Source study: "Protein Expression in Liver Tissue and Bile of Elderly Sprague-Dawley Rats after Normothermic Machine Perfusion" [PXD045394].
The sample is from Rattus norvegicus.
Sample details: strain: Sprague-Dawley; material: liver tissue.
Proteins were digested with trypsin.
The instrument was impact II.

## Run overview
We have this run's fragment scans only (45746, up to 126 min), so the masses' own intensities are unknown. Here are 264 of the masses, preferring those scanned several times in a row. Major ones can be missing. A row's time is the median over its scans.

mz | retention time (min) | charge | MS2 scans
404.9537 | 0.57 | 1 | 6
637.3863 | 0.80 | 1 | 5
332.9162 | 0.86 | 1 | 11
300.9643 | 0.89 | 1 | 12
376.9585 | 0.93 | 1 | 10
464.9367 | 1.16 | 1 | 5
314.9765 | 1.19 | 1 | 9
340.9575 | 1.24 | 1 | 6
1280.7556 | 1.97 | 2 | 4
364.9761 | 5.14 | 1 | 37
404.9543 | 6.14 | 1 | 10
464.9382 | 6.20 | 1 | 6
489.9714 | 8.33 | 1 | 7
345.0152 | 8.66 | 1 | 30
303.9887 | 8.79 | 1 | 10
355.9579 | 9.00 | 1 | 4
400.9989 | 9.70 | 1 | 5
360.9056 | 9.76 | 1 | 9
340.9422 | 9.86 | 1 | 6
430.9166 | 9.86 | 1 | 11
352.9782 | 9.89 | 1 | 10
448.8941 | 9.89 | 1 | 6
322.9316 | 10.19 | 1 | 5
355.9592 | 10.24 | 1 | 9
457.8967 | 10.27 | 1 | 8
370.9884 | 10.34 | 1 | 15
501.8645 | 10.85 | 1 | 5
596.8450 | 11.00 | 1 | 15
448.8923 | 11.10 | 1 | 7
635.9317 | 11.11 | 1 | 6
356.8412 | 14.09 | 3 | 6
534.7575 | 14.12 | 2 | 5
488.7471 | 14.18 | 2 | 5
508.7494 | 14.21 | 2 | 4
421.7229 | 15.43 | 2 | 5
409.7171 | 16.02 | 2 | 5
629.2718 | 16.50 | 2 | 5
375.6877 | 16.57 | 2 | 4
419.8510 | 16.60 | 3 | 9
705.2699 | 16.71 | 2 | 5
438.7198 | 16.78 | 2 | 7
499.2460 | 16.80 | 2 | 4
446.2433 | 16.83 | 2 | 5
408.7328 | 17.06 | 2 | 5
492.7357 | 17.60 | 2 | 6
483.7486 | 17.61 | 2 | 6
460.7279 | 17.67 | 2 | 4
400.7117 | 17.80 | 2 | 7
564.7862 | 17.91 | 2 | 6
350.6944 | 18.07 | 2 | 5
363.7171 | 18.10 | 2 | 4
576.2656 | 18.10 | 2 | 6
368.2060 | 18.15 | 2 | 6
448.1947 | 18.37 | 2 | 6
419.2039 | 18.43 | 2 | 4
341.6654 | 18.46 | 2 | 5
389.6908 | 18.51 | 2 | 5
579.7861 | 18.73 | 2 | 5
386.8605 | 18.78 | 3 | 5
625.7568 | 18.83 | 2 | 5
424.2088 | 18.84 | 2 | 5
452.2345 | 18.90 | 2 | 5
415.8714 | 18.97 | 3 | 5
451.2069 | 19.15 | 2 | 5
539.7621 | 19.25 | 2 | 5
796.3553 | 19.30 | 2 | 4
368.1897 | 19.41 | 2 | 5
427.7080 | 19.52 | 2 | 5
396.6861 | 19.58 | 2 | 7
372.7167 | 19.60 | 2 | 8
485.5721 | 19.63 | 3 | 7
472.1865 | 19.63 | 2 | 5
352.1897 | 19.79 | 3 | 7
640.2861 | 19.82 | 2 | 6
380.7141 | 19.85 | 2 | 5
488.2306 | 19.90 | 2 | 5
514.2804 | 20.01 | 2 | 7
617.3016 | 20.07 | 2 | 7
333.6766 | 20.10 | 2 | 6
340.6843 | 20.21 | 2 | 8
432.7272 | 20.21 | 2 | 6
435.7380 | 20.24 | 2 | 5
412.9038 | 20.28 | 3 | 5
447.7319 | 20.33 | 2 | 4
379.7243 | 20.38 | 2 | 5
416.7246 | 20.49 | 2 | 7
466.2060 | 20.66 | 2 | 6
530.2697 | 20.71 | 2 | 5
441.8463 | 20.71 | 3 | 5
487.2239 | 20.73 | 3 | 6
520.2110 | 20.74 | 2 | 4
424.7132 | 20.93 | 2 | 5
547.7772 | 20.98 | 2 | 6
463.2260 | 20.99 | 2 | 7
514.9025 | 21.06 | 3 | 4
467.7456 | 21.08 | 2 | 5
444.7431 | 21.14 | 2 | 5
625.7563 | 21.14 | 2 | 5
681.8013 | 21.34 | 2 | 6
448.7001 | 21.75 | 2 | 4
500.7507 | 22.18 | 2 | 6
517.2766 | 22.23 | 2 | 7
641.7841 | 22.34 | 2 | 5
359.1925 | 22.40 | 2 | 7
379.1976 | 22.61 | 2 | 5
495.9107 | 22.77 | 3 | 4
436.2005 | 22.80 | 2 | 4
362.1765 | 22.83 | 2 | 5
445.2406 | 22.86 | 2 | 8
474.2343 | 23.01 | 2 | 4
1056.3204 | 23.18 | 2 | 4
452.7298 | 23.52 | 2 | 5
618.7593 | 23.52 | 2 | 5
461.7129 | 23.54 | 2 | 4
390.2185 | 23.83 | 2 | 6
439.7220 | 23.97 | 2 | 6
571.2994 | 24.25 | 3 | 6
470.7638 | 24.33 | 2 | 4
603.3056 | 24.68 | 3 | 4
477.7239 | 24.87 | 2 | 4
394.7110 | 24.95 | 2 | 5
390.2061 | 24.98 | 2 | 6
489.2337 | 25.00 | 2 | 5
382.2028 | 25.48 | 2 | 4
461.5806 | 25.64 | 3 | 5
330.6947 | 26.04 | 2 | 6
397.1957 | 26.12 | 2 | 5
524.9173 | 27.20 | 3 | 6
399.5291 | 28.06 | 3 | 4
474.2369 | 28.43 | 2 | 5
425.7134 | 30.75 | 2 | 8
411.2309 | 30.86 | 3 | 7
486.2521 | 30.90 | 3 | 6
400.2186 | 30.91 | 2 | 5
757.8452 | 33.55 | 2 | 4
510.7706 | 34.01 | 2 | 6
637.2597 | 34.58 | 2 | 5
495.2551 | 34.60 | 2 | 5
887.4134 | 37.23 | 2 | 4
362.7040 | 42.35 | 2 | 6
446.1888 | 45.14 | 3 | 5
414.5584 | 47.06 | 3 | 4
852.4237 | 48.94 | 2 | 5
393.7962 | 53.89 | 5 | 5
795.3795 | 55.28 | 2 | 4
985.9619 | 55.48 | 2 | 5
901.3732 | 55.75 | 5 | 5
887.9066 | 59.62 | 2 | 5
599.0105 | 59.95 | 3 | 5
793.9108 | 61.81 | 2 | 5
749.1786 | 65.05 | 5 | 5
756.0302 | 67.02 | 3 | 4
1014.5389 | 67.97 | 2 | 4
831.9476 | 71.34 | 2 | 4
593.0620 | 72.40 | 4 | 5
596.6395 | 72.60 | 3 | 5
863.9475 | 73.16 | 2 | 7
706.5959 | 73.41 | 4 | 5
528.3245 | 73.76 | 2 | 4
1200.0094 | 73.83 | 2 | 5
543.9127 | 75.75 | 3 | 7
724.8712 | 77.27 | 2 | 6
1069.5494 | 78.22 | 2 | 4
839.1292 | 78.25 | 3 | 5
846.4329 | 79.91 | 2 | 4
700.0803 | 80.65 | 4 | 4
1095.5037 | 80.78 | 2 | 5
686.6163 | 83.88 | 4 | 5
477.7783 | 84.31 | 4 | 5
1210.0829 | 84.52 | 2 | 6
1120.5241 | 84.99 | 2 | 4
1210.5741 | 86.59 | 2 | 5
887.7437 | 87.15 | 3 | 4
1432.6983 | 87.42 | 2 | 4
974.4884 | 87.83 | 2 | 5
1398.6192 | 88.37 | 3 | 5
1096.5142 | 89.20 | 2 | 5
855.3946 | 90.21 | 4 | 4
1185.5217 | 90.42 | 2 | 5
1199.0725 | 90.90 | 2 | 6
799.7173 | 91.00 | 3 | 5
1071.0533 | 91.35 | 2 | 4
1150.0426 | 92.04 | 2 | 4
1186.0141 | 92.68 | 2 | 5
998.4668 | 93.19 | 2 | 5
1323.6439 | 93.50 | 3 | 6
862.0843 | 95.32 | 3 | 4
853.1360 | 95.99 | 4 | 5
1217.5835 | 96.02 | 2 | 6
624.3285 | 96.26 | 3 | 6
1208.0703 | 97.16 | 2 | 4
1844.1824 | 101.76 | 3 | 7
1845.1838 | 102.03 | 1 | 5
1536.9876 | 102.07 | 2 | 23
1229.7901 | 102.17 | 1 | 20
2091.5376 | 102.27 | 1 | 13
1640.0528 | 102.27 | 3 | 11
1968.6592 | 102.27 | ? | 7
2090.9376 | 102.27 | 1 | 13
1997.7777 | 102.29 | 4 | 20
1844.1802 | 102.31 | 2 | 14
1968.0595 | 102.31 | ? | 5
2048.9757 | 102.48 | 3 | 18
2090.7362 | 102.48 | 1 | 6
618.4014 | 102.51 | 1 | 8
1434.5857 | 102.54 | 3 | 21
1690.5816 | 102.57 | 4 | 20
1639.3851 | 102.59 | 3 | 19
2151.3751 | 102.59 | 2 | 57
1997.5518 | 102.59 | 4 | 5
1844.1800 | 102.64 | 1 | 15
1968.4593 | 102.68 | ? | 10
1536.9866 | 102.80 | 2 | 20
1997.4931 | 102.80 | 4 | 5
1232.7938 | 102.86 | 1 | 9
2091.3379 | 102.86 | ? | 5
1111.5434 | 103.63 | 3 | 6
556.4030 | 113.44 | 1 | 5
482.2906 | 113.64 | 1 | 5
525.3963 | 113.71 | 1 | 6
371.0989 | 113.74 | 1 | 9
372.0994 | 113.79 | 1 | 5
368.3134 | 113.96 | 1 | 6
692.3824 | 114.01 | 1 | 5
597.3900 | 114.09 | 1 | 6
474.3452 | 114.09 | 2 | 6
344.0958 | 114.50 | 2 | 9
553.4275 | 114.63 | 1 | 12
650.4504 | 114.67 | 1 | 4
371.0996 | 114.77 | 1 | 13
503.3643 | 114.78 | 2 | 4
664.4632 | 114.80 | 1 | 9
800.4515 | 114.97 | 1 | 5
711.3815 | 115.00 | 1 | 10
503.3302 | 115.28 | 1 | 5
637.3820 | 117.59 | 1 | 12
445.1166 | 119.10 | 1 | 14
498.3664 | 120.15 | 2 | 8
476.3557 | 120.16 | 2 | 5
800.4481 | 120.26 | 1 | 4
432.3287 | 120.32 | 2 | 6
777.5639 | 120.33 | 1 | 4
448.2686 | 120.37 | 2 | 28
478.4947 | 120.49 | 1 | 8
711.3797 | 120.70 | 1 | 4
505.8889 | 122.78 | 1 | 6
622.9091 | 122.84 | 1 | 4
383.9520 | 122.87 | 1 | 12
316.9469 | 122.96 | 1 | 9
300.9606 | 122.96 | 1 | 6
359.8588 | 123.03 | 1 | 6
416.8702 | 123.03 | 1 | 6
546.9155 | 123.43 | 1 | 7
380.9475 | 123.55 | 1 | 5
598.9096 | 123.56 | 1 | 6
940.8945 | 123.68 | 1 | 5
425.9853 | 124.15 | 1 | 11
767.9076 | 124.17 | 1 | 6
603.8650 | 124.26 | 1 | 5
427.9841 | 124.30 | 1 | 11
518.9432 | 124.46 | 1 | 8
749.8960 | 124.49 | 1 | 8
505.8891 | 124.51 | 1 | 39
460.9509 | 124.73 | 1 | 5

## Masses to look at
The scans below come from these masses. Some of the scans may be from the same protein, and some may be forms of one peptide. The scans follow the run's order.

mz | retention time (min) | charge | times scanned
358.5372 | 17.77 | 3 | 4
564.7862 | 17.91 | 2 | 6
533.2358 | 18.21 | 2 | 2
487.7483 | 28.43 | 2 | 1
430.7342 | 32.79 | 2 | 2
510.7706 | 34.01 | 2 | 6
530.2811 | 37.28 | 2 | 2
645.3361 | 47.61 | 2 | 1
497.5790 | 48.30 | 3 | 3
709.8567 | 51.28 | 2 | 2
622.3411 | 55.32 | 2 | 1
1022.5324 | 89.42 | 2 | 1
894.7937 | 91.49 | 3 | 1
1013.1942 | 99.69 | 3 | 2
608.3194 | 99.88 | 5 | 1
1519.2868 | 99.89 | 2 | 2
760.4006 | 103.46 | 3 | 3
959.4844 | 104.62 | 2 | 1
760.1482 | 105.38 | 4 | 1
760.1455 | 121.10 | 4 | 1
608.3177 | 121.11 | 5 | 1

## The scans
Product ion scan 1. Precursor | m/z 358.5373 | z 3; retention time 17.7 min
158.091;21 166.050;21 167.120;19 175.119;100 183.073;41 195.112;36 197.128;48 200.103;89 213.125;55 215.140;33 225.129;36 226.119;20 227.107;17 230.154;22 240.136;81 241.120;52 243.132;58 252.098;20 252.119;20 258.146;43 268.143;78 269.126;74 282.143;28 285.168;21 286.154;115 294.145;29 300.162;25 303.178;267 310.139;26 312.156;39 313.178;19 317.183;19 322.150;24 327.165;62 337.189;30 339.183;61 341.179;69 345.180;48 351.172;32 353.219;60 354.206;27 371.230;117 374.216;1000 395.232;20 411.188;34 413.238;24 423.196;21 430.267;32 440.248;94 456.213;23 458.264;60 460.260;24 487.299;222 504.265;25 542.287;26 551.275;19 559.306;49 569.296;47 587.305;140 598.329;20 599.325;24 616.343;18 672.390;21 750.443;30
Assigned peaks: 175.119 [y1 +R] | 303.178 [y2 +Q] | 374.216 [y3 +A] | 487.299 [y4 +I] | 616.343 [y5 +E] | 258.146 [b2 +KE] | 371.230 [b3 +L] | 458.264 [b4 +S] | 587.305 [b5 +E] | 158.091 [y1-NH3] | 285.168 [y2-H2O] | 286.154 [y2-NH3] | 598.329 [y5-H2O] | 300.162 [y5-NH3(2+)] | 240.136 [b2-H2O] | 241.120 [b2-NH3] | 353.219 [b3-H2O] | 354.206 [b3-NH3] | 440.248 [b4-H2O] | 569.296 [b5-H2O] | 230.154 [a2] | 430.267 [a4] | 559.306 [a5] | 200.103 [internal-AQ]
ID: KELSEIAQR (confidence 0.90)
From: Fructose-bisphosphate aldolase B (Aldob, P00884)

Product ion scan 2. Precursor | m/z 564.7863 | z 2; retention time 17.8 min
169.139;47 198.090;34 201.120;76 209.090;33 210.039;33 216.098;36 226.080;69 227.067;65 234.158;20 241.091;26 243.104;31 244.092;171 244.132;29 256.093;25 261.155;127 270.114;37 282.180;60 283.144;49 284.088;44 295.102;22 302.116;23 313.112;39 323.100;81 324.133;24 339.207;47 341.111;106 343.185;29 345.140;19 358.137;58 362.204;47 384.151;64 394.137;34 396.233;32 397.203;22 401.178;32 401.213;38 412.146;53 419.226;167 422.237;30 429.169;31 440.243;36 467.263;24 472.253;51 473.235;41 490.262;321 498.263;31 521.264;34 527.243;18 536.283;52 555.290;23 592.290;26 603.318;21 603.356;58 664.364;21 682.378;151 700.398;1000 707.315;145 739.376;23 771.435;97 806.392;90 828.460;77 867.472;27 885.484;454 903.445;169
Assigned peaks: 261.155 [y2 +NK] | 362.204 [y3 +T] | 419.226 [y4 +G] | 490.262 [y5 +A] | 700.398 [y7 +PL] | 771.435 [y8 +A] | 828.460 [y9 +G] | 885.484 [y10 +G] | 244.092 [b2 +DQ] | 358.137 [b4 +GG] | 429.169 [b5 +A] | 244.132 [y2-NH3] | 401.213 [y4-H2O] | 472.253 [y5-H2O] | 473.235 [y5-NH3] | 867.472 [y10-H2O] | 498.263 [y11-H2O(2+)] | 226.080 [b2-H2O] | 227.067 [b2-NH3] | 284.088 [b3-NH3] | 341.111 [b4-NH3] | 412.146 [b5-NH3] | 216.098 [a2] | 401.178 [a5] | 282.180 [internal-APL]
ID: DQGGAPLAGTNK (confidence 0.99)
From: Fructose-bisphosphate aldolase B (Aldob, P00884)

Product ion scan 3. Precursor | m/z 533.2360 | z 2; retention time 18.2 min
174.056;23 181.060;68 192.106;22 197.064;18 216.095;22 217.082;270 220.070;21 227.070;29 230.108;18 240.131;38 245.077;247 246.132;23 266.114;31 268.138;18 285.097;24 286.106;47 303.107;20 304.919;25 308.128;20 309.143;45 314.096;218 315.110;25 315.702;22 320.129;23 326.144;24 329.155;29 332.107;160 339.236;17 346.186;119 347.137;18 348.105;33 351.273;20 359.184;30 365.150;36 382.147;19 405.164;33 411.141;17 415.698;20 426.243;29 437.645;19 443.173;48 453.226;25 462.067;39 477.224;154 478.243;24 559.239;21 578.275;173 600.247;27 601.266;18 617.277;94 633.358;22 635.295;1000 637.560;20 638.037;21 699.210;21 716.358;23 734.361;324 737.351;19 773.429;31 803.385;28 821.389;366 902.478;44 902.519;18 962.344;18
Assigned peaks: 346.186 [y3 +GNR] | 477.224 [y4 +M] | 578.275 [y5 +T] | 635.295 [y6 +G] | 734.361 [y7 +V] | 821.389 [y8 +S] | 245.077 [b2 +DE] | 332.107 [b3 +S] | 329.155 [y3-NH3] | 617.277 [y6-H2O] | 309.143 [y6-H2O(2+)] | 716.358 [y7-H2O] | 803.385 [y8-H2O] | 227.070 [b2-H2O] | 314.096 [b3-H2O] | 217.082 [a2] | 347.137 [internal-GTMG]
ID: DESVGTMGNR (confidence 0.99)
From: Fructose-bisphosphate aldolase B (Aldob, P00884)

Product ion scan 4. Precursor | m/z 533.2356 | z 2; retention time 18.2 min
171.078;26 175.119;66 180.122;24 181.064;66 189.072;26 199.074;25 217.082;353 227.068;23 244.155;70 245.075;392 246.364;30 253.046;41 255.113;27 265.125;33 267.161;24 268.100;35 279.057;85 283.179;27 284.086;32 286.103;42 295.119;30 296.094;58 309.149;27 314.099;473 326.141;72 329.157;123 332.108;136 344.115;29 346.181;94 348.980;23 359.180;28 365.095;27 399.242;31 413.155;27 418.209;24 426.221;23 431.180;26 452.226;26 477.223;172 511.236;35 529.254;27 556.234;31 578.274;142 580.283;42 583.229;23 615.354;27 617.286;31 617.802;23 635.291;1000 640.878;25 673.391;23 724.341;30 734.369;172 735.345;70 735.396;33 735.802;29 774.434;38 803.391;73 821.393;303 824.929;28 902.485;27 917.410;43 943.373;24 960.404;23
The same precursor as scan 3 and at about the same time. The peaks in common include scan 3's b2, b3, y3, y4, y5, y6, y7 and y8.
Assigned peaks: 175.119 [y1 +R] | 346.181 [y3 +GN] | 477.223 [y4 +M] | 578.274 [y5 +T] | 635.291 [y6 +G] | 734.369 [y7 +V] | 821.393 [y8 +S] | 245.075 [b2 +DE] | 332.108 [b3 +S] | 431.180 [b4 +V] | 329.157 [y3-NH3] | 617.286 [y6-H2O] | 309.149 [y6-H2O(2+)] | 803.391 [y8-H2O] | 227.068 [b2-H2O] | 314.099 [b3-H2O] | 217.082 [a2]
ID: DESVGTMGNR (confidence 0.99)
From: Fructose-bisphosphate aldolase B (Aldob, P00884)

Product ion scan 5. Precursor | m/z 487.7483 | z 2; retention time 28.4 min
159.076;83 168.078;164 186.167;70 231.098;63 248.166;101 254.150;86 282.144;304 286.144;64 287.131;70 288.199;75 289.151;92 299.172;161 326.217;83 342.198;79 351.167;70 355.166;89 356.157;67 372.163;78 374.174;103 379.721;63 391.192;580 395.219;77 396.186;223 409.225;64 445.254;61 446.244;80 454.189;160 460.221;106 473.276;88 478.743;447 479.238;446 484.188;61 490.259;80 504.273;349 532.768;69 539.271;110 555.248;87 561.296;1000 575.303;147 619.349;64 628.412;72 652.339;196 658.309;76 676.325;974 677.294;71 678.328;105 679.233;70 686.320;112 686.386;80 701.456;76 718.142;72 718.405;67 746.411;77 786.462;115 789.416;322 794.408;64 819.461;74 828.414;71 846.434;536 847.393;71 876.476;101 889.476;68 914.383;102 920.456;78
Assigned peaks: 391.192 [y3 +SER] | 504.273 [y4 +L] | 561.296 [y5 +G] | 676.325 [y6 +D] | 789.416 [y7 +L] | 846.434 [y8 +G] | 299.172 [b3 +QGL] | 287.131 [y2-NH3] | 374.174 [y3-NH3] | 658.309 [y6-H2O] | 828.414 [y8-H2O] | 168.078 [b2-H2O] | 282.144 [b3-NH3] | 396.186 [b4-H2O] | 454.189 [b5-NH3] | 478.743 [parent-H2O(2+)] | 479.238 [parent-NH3(2+)]
ID: QGLDGLSER (confidence 0.99)
From: Fructose-bisphosphate aldolase B (Aldob, P00884) (or a close relative)

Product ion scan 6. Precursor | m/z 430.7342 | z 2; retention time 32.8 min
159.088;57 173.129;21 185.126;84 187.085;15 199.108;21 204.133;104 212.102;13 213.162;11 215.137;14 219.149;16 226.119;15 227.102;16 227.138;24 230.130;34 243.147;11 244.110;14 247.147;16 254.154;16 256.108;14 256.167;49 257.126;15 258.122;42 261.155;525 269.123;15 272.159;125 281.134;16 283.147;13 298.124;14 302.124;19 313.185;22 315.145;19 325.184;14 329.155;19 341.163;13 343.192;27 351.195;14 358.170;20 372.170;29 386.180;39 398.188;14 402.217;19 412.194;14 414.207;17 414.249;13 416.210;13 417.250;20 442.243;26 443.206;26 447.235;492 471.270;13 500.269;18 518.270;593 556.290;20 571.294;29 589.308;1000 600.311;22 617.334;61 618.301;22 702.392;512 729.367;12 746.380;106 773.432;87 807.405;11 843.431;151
Assigned peaks: 204.133 [y2 +GK] | 261.155 [y3 +G] | 447.235 [y4 +W] | 518.270 [y5 +A] | 589.308 [y6 +A] | 702.392 [y7 +L] | 773.432 [y8 +A] | 272.159 [b3 +SAL] | 343.192 [b4 +A] | 600.311 [b6 +AW] | 243.147 [y3-H2O] | 325.184 [b4-H2O] | 230.130 [internal-AW-CO] | 256.167 [internal-ALA] | 258.122 [internal-AW] | 315.145 [internal-AWG] | 386.180 [internal-AAWG] | 442.243 [internal-LAAW]
ID: SALAAWGGK (confidence 0.99)
From: Fructose-bisphosphate aldolase B (Aldob, P00884)

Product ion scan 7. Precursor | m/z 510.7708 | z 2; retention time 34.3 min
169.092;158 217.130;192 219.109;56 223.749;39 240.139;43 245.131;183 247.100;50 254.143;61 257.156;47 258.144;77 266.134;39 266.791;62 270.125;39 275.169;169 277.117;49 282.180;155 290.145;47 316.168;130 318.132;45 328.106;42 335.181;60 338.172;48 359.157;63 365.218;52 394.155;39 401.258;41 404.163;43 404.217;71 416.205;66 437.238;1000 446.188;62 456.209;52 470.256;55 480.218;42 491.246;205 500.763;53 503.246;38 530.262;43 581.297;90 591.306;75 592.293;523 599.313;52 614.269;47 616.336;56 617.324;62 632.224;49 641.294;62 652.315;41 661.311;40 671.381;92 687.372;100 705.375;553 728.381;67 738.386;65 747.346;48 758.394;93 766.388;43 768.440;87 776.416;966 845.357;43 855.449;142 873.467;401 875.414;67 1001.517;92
Assigned peaks: 275.169 [y2 +QK] | 404.217 [y3 +E] | 491.246 [y4 +S] | 592.293 [y5 +T] | 705.375 [y6 +L] | 776.416 [y7 +A] | 873.467 [y8 +P] | 437.238 [y8(2+)] | 245.131 [b2 +FP] | 316.168 [b3 +A] | 617.324 [b6 +LTS] | 258.144 [y2-NH3] | 687.372 [y6-H2O] | 758.394 [y7-H2O] | 855.449 [y8-H2O] | 599.313 [b6-H2O] | 217.130 [a2] | 282.180 [internal-PAL] | 318.132 [internal-TSE] | 446.188 [internal-TSEQ]
ID: FPALTSEQK (confidence 0.99)
From: Fructose-bisphosphate aldolase B (Aldob, P00884)

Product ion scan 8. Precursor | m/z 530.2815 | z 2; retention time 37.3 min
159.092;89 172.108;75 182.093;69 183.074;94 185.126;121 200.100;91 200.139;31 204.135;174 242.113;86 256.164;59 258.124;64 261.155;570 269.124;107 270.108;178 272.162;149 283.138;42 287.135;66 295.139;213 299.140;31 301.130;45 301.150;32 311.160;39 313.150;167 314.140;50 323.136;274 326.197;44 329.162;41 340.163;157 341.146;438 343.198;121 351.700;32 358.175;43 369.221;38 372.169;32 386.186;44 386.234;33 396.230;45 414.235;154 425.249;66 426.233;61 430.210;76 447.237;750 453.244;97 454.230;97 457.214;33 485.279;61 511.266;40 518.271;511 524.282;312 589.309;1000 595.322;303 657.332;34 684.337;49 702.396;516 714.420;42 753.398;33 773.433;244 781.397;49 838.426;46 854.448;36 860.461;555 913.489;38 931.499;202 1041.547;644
Compared with scan 6, the neutral mass is about 199.09 Da heavier. Shared peaks include scan 6's y2, y3, y4, y5, y6, y7 and y8.
Assigned peaks: 204.135 [y2 +GK] | 261.155 [y3 +G] | 447.237 [y4 +W] | 518.271 [y5 +A] | 589.309 [y6 +A] | 702.396 [y7 +L] | 351.700 [y7(2+)] | 773.433 [y8 +A] | 860.461 [y9 +S] | 931.499 [y10 +A] | 200.100 [b2 +QA] | 287.135 [b3 +S] | 358.175 [b4 +A] | 430.210 [y4-NH3] | 913.489 [y10-H2O] | 182.093 [b2-H2O] | 183.074 [b2-NH3] | 269.124 [b3-H2O] | 270.108 [b3-NH3] | 340.163 [b4-H2O] | 341.146 [b4-NH3] | 453.244 [b5-H2O] | 454.230 [b5-NH3] | 524.282 [b6-H2O] | 595.322 [b7-H2O] | 781.397 [b8-H2O] | 838.426 [b9-H2O] | 172.108 [a2] | 256.164 [internal-ALA] | 258.124 [internal-AW] | 272.162 [internal-SAL] | 301.130 [internal-WGG] | 329.162 [internal-AAW] | 343.198 [internal-ASAL] | 372.169 [internal-AWGG] | 159.092 [imm W]
ID: QASALAAWGGK (confidence 0.99)
From: Fructose-bisphosphate aldolase B (Aldob, P00884)

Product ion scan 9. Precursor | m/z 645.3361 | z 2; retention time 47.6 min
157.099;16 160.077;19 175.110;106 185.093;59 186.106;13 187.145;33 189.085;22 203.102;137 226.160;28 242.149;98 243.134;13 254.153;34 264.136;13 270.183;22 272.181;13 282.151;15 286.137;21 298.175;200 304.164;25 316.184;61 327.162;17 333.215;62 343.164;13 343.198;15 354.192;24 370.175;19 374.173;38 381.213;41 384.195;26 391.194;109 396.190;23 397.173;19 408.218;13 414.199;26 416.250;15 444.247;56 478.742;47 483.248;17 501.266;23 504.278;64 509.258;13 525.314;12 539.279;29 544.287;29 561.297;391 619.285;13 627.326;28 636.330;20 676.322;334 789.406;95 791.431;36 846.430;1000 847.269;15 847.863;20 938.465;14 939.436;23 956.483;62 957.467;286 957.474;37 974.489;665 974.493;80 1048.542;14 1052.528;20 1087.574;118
Relative to scan 5, the neutral mass is about 315.18 Da heavier. The peaks in common include that scan's y3, y4, y5, y6, y7 and y8.
Assigned peaks: 304.164 [y2 +ER] | 391.194 [y3 +S] | 504.278 [y4 +L] | 561.297 [y5 +G] | 676.322 [y6 +D] | 789.406 [y7 +L] | 846.430 [y8 +G] | 974.489 [y9 +Q] | 1087.574 [y10 +I] | 544.287 [y10(2+)] | 203.102 [b2 +TT] | 316.184 [b3 +I] | 444.247 [b4 +Q] | 501.266 [b5 +G] | 374.173 [y3-NH3] | 956.483 [y9-H2O] | 957.467 [y9-NH3] | 478.742 [y9-H2O(2+)] | 185.093 [b2-H2O] | 298.175 [b3-H2O] | 483.248 [b5-H2O] | 175.110 [a2] | 416.250 [a4] | 636.330 [parent-H2O(2+)] | 242.149 [internal-IQ] | 286.137 [internal-GLD] | 343.198 [internal-TIQ] | 414.199 [internal-QGLD]
ID: TTIQGLDGLSER (confidence 0.99)
From: Fructose-bisphosphate aldolase B (Aldob, P00884)

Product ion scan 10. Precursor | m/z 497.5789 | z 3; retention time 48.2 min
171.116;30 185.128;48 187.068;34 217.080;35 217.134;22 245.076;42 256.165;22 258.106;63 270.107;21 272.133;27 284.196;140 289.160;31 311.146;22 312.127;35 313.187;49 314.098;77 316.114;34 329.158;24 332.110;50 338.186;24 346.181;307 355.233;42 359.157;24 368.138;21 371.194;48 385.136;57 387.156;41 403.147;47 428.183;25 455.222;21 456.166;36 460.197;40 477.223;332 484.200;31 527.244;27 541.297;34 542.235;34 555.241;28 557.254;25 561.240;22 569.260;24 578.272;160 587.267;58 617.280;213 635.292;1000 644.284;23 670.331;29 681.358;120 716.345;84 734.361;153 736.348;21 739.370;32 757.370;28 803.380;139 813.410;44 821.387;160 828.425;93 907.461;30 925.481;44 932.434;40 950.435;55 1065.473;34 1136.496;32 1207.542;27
Compared with scan 3, this peptide measures about 425.26 Da heavier. The peaks in common include that scan's y3, y4, y5, y6, y7 and y8. Moved by the same mass: scan 3's b2 to 670.331 (b7 here), b3 to 757.370 (b8 here).
Assigned peaks: 289.160 [y2 +NR] | 346.181 [y3 +G] | 477.223 [y4 +M] | 578.272 [y5 +T] | 635.292 [y6 +G] | 734.361 [y7 +V] | 821.387 [y8 +S] | 950.435 [y9 +E] | 1065.473 [y10 +D] | 1136.496 [y11 +A] | 1207.542 [y12 +A] | 171.116 [b2 +GI] | 284.196 [b3 +L] | 355.233 [b4 +A] | 541.297 [b6 +AD] | 670.331 [b7 +E] | 757.370 [b8 +S] | 272.133 [y2-NH3] | 329.158 [y3-NH3] | 460.197 [y4-NH3] | 561.240 [y5-NH3] | 617.280 [y6-H2O] | 716.345 [y7-H2O] | 803.380 [y8-H2O] | 932.434 [y9-H2O] | 739.370 [b8-H2O] | 185.128 [internal-LA] | 217.080 [internal-ES] | 245.076 [internal-DE] | 256.165 [internal-LAA] | 258.106 [internal-AAD] | 314.098 [internal-DES-H2O] | 316.114 [internal-ADE] | 332.110 [internal-DES] | 371.194 [internal-LAAD] | 403.147 [internal-ADES]
ID: GILAADESVGTMGNR (confidence 0.99)
From: Fructose-bisphosphate aldolase B (Aldob, P00884)

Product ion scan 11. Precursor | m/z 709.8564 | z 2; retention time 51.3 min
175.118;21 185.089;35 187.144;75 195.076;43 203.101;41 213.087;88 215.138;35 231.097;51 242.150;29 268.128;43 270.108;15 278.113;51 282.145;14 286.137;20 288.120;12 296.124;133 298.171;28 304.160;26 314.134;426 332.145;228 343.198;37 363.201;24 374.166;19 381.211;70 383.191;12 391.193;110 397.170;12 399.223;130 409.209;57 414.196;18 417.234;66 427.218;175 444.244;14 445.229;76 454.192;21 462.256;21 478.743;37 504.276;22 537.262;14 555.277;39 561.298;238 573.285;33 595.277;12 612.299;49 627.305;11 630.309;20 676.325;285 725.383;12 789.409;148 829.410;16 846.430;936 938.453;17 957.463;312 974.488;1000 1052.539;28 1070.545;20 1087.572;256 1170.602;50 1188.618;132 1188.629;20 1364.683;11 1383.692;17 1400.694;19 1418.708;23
Compared with scan 9, this peptide measures about 129.04 Da heavier. Shared peaks include that scan's y3, y4, y5, y6, y7, y8, y9 and y10. Shifted by that mass: that scan's b2 to 332.145 (b3 here), b3 to 445.229 (b4 here), b4 to 573.285 (b5 here), b5 to 630.309 (b6 here).
Assigned peaks: 175.118 [y1 +R] | 304.160 [y2 +E] | 391.193 [y3 +S] | 504.276 [y4 +L] | 561.298 [y5 +G] | 676.325 [y6 +D] | 789.409 [y7 +L] | 846.430 [y8 +G] | 974.488 [y9 +Q] | 1087.572 [y10 +I] | 1188.618 [y11 +T] | 231.097 [b2 +ET] | 332.145 [b3 +T] | 445.229 [b4 +I] | 573.285 [b5 +Q] | 630.309 [b6 +G] | 374.166 [y3-NH3] | 829.410 [y8-NH3] | 957.463 [y9-NH3] | 478.743 [y9-H2O(2+)] | 1070.545 [y10-NH3] | 1170.602 [y11-H2O] | 213.087 [b2-H2O] | 314.134 [b3-H2O] | 427.218 [b4-H2O] | 555.277 [b5-H2O] | 612.299 [b6-H2O] | 725.383 [b7-H2O] | 203.101 [a2] | 417.234 [a4] | 1418.708 [parent] | 187.144 [internal-TI-CO] | 215.138 [internal-TI] | 242.150 [internal-IQ] | 286.137 [internal-GLD] | 343.198 [internal-TIQ] | 399.223 [internal-LDGL] | 414.196 [internal-QGLD] | 444.244 [internal-TTIQ]
ID: ETTIQGLDGLSER (confidence 0.99)
From: Fructose-bisphosphate aldolase B (Aldob, P00884)

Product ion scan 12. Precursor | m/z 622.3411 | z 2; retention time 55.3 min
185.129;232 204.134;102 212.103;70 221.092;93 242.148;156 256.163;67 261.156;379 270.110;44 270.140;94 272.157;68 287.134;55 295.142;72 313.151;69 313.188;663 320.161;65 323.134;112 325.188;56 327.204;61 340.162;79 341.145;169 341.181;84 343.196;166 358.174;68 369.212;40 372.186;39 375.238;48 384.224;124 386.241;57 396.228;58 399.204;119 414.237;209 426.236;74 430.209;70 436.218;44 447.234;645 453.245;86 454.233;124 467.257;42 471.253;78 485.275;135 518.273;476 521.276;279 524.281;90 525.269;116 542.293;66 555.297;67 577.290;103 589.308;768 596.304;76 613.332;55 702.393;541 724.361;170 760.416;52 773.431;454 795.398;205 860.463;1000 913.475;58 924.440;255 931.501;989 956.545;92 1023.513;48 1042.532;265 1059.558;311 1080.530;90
Relative to scan 8, this peptide measures about 184.12 Da heavier. Shared peaks include scan 8's y3, y4, y5, y6, y7, y8, y9 and y10. Shifted by that mass: scan 8's b2 to 384.224 (b4 here), b3 to 471.253 (b5 here), b4 to 542.293 (b6 here).
Assigned peaks: 204.134 [y2 +GK] | 261.156 [y3 +G] | 447.234 [y4 +W] | 518.273 [y5 +A] | 589.308 [y6 +A] | 702.393 [y7 +L] | 773.431 [y8 +A] | 860.463 [y9 +S] | 931.501 [y10 +A] | 1059.558 [y11 +Q] | 185.129 [b2 +AL] | 313.188 [b3 +Q] | 384.224 [b4 +A] | 471.253 [b5 +S] | 542.293 [b6 +A] | 430.209 [y4-NH3] | 1042.532 [y11-NH3] | 521.276 [y11-H2O(2+)] | 453.245 [b5-H2O] | 454.233 [b5-NH3] | 524.281 [b6-H2O] | 525.269 [b6-NH3] | 242.148 [internal-LQ] | 256.163 [internal-ALA] | 287.134 [internal-QAS] | 327.204 [internal-ALAA] | 343.196 [internal-ASAL] | 358.174 [internal-QASA]
ID: ALQASALAAWGGK (confidence 0.99)
From: Fructose-bisphosphate aldolase B (Aldob, P00884)
Looks chimeric with: YGVEAFSDSLR (2+), giving 221.092 [b2] | 320.161 [b3] | 577.290 [y5] | 724.361 [y6] | 795.398 [y7] | 924.440 [y8] | 1023.513 [y9] | 1080.530 [y10]

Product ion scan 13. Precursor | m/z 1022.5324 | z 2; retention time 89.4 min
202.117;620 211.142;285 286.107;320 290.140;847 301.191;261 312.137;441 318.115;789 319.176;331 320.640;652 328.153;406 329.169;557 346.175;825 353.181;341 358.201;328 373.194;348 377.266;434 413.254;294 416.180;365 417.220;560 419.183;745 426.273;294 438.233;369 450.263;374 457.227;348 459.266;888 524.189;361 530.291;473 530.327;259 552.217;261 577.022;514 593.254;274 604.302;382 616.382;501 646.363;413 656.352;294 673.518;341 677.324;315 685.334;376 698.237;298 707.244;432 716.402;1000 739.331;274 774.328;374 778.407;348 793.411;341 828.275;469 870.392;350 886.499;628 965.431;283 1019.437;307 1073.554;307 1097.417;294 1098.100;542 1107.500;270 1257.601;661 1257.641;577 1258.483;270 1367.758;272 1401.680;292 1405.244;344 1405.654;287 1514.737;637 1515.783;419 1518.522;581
Assigned peaks: 290.140 [y2 +DR] | 419.183 [y3 +E] | 716.402 [y6 +ALL] | 886.499 [y8 +AV] | 1257.641 [y12] | 1401.680 [y14 +GS] | 793.411 [y16(2+) +AL] | 211.142 [b2 +LP] | 459.266 [b4 +FT] | 530.291 [b5 +A] | 346.175 [internal-PFT]
ID: LPFTALGSGQDAAVALLEDR (confidence 0.90)
From: Proteasome subunit beta type-10 (Psmb10, Q4KM35)

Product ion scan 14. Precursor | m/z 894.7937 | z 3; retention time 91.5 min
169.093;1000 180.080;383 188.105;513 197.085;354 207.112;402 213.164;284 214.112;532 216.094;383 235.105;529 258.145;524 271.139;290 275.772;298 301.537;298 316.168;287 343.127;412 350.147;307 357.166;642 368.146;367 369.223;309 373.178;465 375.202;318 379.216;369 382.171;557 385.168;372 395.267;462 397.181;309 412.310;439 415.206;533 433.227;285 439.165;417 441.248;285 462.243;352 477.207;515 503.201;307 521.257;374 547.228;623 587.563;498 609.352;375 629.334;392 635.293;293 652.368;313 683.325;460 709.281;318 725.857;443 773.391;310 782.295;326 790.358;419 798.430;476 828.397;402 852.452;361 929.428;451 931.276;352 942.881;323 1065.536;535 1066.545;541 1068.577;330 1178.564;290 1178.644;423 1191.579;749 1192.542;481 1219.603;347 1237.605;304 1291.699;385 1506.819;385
Assigned peaks: 652.368 [y5] | 1065.536 [y8 +FHE] | 1291.699 [y10 +IL] | 235.105 [b2 +FS] | 1178.564 [b11] | 1066.545 [b20(2+)] | 258.145 [y2-NH3] | 316.168 [b3-H2O] | 207.112 [a2]
ID: FSVDNSISQSIGGVILFHETLYQK (confidence 0.80)
From: Fructose-bisphosphate aldolase B (Aldob, P00884), if the peptide is right

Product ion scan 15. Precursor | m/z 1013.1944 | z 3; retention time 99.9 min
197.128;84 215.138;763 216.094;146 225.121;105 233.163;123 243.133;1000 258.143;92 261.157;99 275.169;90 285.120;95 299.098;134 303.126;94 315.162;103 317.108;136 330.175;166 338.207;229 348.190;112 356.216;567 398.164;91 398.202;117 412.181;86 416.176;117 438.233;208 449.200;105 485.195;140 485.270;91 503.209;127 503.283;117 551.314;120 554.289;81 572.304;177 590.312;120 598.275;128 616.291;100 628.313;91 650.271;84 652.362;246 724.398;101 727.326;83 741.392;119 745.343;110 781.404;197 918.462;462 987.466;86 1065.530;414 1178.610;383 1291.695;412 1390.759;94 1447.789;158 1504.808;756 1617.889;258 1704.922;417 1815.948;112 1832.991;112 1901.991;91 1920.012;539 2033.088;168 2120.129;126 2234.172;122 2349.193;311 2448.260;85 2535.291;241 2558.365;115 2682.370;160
Assigned peaks: 275.169 [y2 +QK] | 438.233 [y3 +Y] | 551.314 [y4 +L] | 652.362 [y5 +T] | 781.404 [y6 +E] | 1065.530 [y8 +FH] | 1178.610 [y9 +L] | 1291.695 [y10 +I] | 1390.759 [y11 +V] | 1447.789 [y12 +G] | 724.398 [y12(2+)] | 1504.808 [y13 +G] | 1617.889 [y14 +I] | 1704.922 [y15 +S] | 1832.991 [y16 +Q] | 1920.012 [y17 +S] | 2033.088 [y18 +I] | 2234.172 [y20 +NS] | 2349.193 [y21 +D] | 2448.260 [y22 +V] | 2535.291 [y23 +S] | 2682.370 [y24 +F] | 243.133 [b2 +EL] | 356.216 [b3 +L] | 503.283 [b4 +F] | 590.312 [b5 +S] | 918.462 [b8 +VDN] | 2120.129 [b20] | 258.143 [y2-NH3] | 1815.948 [y16-NH3] | 1901.991 [y17-H2O] | 225.121 [b2-H2O] | 338.207 [b3-H2O] | 485.270 [b4-H2O] | 572.304 [b5-H2O] | 987.466 [b9-H2O] | 215.138 [a2] | 233.163 [internal-LF-CO] | 261.157 [internal-LF] | 285.120 [internal-SQS-H2O] | 299.098 [internal-DNS-H2O] | 303.126 [internal-SQS] | 315.162 [internal-NSI] | 317.108 [internal-DNS] | 348.190 [internal-LFS] | 416.176 [internal-SVDN] | 449.200 [internal-FSVD]
ID: ELLFSVDNSISQSIGGVILFHETLYQK (confidence 0.99)
From: Fructose-bisphosphate aldolase B (Aldob, P00884)

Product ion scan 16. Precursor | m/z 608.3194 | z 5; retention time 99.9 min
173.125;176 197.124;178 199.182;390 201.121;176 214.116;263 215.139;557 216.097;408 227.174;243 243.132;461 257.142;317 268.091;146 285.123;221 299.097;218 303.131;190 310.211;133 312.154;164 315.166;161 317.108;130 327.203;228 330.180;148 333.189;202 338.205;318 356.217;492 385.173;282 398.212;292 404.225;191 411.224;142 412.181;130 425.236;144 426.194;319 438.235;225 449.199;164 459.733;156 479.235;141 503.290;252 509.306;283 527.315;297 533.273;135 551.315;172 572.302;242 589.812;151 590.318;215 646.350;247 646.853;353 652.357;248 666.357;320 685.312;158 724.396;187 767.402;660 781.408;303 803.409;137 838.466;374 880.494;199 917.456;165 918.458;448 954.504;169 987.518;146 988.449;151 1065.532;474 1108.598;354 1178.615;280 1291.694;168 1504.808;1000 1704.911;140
The same neutral mass as scan 15, at another charge and at about the same time. Recurring here: that scan's y5, y6, y8, y9, y10, y12(2+), y13 and y15.
Assigned peaks: 438.235 [y3 +YQK] | 551.315 [y4 +L] | 652.357 [y5 +T] | 781.408 [y6 +E] | 459.733 [y7(2+) +H] | 1065.532 [y8 +F] | 533.273 [y8(2+)] | 1178.615 [y9 +L] | 589.812 [y9(2+)] | 1291.694 [y10 +I] | 646.350 [y10(2+)] | 724.396 [y12(2+) +GV] | 1504.808 [y13 +G] | 1704.911 [y15 +SI] | 243.132 [b2 +EL] | 356.217 [b3 +L] | 503.290 [b4 +F] | 590.318 [b5 +S] | 918.458 [b8 +VDN] | 1108.598 [y20-H2O(2+)] | 338.205 [b3-H2O] | 572.302 [b5-H2O] | 988.449 [b9-NH3] | 215.139 [a2] | 201.121 [internal-SI] | 214.116 [internal-GGV] | 216.097 [internal-SQ] | 227.174 [internal-LL] | 299.097 [internal-DNS-H2O] | 303.131 [internal-SQS] | 315.166 [internal-NSI] | 317.108 [internal-DNS] | 327.203 [internal-IGGV] | 449.199 [internal-FSVD] | 646.853 [y10(2+) isotope]
ID: ELLFSVDNSISQSIGGVILFHETLYQK (confidence 0.99)
From: Fructose-bisphosphate aldolase B (Aldob, P00884)

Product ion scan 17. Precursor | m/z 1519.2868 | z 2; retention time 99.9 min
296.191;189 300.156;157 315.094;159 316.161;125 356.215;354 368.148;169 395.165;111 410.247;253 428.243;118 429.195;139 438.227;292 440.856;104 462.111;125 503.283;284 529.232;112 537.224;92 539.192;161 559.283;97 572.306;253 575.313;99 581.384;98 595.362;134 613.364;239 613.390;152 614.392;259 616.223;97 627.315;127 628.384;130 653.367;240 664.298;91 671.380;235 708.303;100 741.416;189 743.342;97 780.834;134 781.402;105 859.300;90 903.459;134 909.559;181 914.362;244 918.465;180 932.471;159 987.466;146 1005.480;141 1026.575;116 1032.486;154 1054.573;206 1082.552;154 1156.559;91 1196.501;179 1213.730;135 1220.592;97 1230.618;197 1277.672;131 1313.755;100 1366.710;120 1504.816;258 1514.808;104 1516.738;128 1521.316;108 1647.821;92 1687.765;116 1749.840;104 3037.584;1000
The same neutral mass as scan 16, in a different charge state and at about the same time. Recurring here: that scan's b3, b4, b8, y3, y6 and y13.
Assigned peaks: 438.227 [y3 +YQK] | 781.402 [y6 +ETL] | 1504.816 [y13] | 356.215 [b3 +ELL] | 503.283 [b4 +F] | 918.465 [b8] | 1005.480 [b9 +S] | 1647.821 [b16] | 572.306 [b5-H2O] | 671.380 [b6-H2O] | 987.466 [b9-H2O] | 1516.738 [b14-NH3] | 3037.584 [parent]
ID: ELLFSVDNSISQSIGGVILFHETLYQK (confidence 0.90)
From: Fructose-bisphosphate aldolase B (Aldob, P00884)

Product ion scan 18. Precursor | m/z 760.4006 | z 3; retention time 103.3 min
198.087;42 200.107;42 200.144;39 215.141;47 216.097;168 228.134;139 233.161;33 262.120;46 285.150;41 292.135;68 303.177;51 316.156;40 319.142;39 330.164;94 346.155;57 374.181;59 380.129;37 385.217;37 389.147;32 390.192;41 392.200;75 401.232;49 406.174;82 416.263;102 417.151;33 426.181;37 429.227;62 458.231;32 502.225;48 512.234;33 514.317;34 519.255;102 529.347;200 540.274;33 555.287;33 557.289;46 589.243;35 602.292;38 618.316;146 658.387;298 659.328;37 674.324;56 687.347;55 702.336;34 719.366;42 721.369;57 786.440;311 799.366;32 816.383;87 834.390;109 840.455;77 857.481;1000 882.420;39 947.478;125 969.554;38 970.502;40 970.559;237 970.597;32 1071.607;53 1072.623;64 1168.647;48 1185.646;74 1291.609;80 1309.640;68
Assigned peaks: 303.177 [y2 +QR] | 416.263 [y3 +L] | 529.347 [y4 +L] | 658.387 [y5 +E] | 786.440 [y6 +Q] | 857.481 [y7 +A] | 970.559 [y8 +I] | 1071.607 [y9 +T] | 1185.646 [y10 +N] | 228.134 [b2 +LN] | 519.255 [b4 +YQ] | 618.316 [b5 +V] | 834.390 [b7 +SE] | 947.478 [b8 +I] | 1309.640 [b11 +FNT] | 385.217 [y6-NH3(2+)] | 840.455 [y7-NH3] | 1168.647 [y10-NH3] | 502.225 [b4-NH3] | 687.347 [b6-H2O] | 816.383 [b7-H2O] | 1291.609 [b11-H2O] | 198.087 [internal-NT-H2O] | 216.097 [internal-NT] | 330.164 [internal-SEI]
ID: LNYQVSEIFNTIAQELLQR (confidence 0.99)
From: Ras-related protein Rab-17 (Rab17, A0A9K3Y7P9)

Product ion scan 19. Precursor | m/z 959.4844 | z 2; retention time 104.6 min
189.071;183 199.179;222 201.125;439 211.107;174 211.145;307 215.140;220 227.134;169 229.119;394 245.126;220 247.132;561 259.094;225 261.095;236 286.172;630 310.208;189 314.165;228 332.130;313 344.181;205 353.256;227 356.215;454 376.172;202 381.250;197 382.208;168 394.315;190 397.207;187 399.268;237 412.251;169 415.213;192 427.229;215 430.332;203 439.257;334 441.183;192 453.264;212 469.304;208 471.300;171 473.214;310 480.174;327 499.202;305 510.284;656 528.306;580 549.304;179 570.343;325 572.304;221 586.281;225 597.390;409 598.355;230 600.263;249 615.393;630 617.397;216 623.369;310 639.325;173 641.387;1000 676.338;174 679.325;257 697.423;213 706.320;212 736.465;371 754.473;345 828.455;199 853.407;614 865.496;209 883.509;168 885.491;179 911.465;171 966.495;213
Assigned peaks: 247.132 [y2 +VE] | 376.172 [y3 +E] | 706.320 [y6 +QAM] | 286.172 [b3 +ALT] | 399.268 [b4 +L] | 528.306 [b5 +E] | 641.387 [b6 +L] | 754.473 [b7 +L] | 883.509 [b8 +E] | 229.119 [y2-H2O] | 381.250 [b4-H2O] | 510.284 [b5-H2O] | 623.369 [b6-H2O] | 736.465 [b7-H2O] | 865.496 [b8-H2O] | 332.130 [internal-AME] | 344.181 [internal-TLE] | 469.304 [internal-LELL]
ID: ALTLELLEETVQAMEVE (confidence 0.99)
From: Proteasome subunit beta type-10 (Psmb10, Q4KM35)

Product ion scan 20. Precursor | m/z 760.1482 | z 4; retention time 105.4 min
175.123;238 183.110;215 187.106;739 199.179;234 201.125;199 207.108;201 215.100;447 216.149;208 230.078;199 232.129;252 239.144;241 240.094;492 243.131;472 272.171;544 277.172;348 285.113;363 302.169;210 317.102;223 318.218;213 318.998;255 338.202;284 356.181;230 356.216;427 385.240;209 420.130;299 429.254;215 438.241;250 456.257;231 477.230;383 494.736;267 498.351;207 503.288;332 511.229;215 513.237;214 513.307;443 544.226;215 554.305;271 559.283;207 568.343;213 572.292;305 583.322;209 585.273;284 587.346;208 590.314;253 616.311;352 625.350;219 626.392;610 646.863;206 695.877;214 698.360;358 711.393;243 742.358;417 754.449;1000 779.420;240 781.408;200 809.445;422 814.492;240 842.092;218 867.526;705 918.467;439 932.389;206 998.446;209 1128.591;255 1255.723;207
The same neutral mass as scan 15, in a different charge state, but 6 min later. Shared peaks include that scan's b2, b3, b4, b5, b8, y3 and y6.
Assigned peaks: 438.241 [y3 +YQK] | 781.408 [y6 +ETL] | 695.877 [y11(2+)] | 809.445 [y14(2+) +IGG] | 243.131 [b2 +EL] | 356.216 [b3 +L] | 503.288 [b4 +F] | 590.314 [b5 +S] | 918.467 [b8 +VDN] | 338.202 [b3-H2O]
ID: ELLFSVDNSISQSIGGVILFHETLYQK (confidence 0.90)
From: Fructose-bisphosphate aldolase B (Aldob, P00884)

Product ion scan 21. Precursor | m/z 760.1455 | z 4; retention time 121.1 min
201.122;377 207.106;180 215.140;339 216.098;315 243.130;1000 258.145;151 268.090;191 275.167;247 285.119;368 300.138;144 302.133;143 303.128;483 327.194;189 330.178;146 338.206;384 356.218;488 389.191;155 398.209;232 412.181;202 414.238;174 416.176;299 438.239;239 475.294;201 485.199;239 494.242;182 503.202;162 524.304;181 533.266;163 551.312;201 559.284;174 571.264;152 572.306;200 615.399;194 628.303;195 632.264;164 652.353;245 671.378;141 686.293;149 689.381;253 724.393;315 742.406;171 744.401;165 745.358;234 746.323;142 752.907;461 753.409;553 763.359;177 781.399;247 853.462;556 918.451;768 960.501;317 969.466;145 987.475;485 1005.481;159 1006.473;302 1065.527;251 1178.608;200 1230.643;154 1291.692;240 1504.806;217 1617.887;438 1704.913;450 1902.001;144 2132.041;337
Same neutral mass as scan 17, at another charge, but 21 min later. Shared peaks include that scan's b3, b8, b9, y3, y6 and y13.
Assigned peaks: 275.167 [y2 +QK] | 438.239 [y3 +Y] | 551.312 [y4 +L] | 652.353 [y5 +T] | 781.399 [y6 +E] | 1065.527 [y8 +FH] | 533.266 [y8(2+)] | 1178.608 [y9 +L] | 1291.692 [y10 +I] | 724.393 [y12(2+) +GV] | 1504.806 [y13 +G] | 752.907 [y13(2+)] | 1617.887 [y14 +I] | 1704.913 [y15 +S] | 960.501 [y17(2+) +SQ] | 243.130 [b2 +EL] | 356.218 [b3 +L] | 689.381 [b6 +FSV] | 918.451 [b8 +DN] | 1005.481 [b9 +S] | 258.145 [y2-NH3] | 744.401 [y13-NH3(2+)] | 1902.001 [y17-H2O] | 338.206 [b3-H2O] | 572.306 [b5-H2O] | 671.378 [b6-H2O] | 987.475 [b9-H2O] | 215.140 [a2] | 201.122 [internal-SI] | 216.098 [internal-SQ] | 285.119 [internal-SQS-H2O] | 302.133 [internal-SVD] | 303.128 [internal-SQS] | 416.176 [internal-SVDN] | 753.409 [y13(2+) isotope]
ID: ELLFSVDNSISQSIGGVILFHETLYQK (confidence 0.99)
From: Fructose-bisphosphate aldolase B (Aldob, P00884)

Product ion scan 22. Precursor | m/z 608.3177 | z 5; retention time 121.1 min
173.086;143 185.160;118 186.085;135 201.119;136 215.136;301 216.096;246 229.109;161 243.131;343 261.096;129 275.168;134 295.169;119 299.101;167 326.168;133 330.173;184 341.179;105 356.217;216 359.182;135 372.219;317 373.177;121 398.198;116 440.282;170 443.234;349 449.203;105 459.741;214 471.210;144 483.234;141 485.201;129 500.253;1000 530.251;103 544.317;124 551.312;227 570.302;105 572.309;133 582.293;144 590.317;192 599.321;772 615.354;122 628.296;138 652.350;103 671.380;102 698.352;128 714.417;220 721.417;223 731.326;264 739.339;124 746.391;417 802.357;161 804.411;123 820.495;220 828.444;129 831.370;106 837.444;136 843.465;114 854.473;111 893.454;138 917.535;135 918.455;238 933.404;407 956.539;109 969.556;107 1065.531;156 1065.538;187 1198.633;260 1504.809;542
Same neutral mass as scan 21, in a different charge state and at about the same time. Recurring here: that scan's b2, b3, b8, y2, y4, y8 and y13.
Assigned peaks: 275.168 [y2 +QK] | 551.312 [y4 +LY] | 459.741 [y7(2+) +HET] | 1065.538 [y8 +F] | 1504.809 [y13] | 243.131 [b2 +EL] | 356.217 [b3 +L] | 590.317 [b5 +FS] | 804.411 [b7 +VD] | 918.455 [b8 +N] | 572.309 [b5-H2O] | 671.380 [b6-H2O] | 215.136 [a2] | 449.203 [internal-FSVD]
ID: ELLFSVDNSISQSIGGVILFHETLYQK (confidence 0.90)
From: Fructose-bisphosphate aldolase B (Aldob, P00884)
Looks chimeric with: LDMELEMAFFVGPGNR (3+), giving 443.234 [y4] | 500.253 [y5] | 599.321 [y6] | 731.326 [b6] | 746.391 [y7] | 893.454 [y8] | 933.404 [b8]

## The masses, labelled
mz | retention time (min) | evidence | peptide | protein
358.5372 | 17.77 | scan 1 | KELSEIAQR | Aldob
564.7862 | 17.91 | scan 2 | DQGGAPLAGTNK | Aldob
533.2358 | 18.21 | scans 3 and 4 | DESVGTMGNR | Aldob
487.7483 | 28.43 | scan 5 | QGLDGLSER | Aldob (or a close relative)
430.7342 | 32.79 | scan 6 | SALAAWGGK | Aldob
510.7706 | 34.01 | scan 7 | FPALTSEQK | Aldob
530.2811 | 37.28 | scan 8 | QASALAAWGGK | Aldob
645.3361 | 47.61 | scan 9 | TTIQGLDGLSER | Aldob
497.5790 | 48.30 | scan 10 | GILAADESVGTMGNR | Aldob
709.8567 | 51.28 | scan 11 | ETTIQGLDGLSER | Aldob
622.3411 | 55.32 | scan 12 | ALQASALAAWGGK | Aldob
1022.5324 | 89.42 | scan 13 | LPFTALGSGQDAAVALLEDR | Psmb10
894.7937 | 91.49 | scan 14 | FSVDNSISQSIGGVILFHETLYQK (uncertain) | Aldob, if the peptide is right
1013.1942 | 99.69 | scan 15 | ELLFSVDNSISQSIGGVILFHETLYQK | Aldob
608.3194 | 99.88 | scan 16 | ELLFSVDNSISQSIGGVILFHETLYQK | Aldob
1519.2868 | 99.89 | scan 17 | ELLFSVDNSISQSIGGVILFHETLYQK | Aldob
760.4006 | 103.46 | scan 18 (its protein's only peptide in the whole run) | LNYQVSEIFNTIAQELLQR | Rab17 (rests on one peptide)
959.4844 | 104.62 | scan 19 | ALTLELLEETVQAMEVE | Psmb10
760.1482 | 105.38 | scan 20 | ELLFSVDNSISQSIGGVILFHETLYQK | Aldob
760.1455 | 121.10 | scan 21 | ELLFSVDNSISQSIGGVILFHETLYQK | Aldob
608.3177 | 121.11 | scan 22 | ELLFSVDNSISQSIGGVILFHETLYQK | Aldob

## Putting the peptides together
- Scans 1, 2, 3, 4, 5, 6, 7, 8, 9, 10, 11, 12, 15, 16, 17, 20, 21 and 22: 12 peptides of Fructose-bisphosphate aldolase B (Aldob, P00884). These scans cover residues 5-22, 29-43, 61-87, 110-134 and 305-317 of its 364 residues. 1 of the peptides could also come from a close relative. Scan 14 may belong here too.
- Scans 13 and 19: 2 peptides of Proteasome subunit beta type-10 (Psmb10, Q4KM35). These scans cover residues 161-180 and 257-273 of its 273 residues.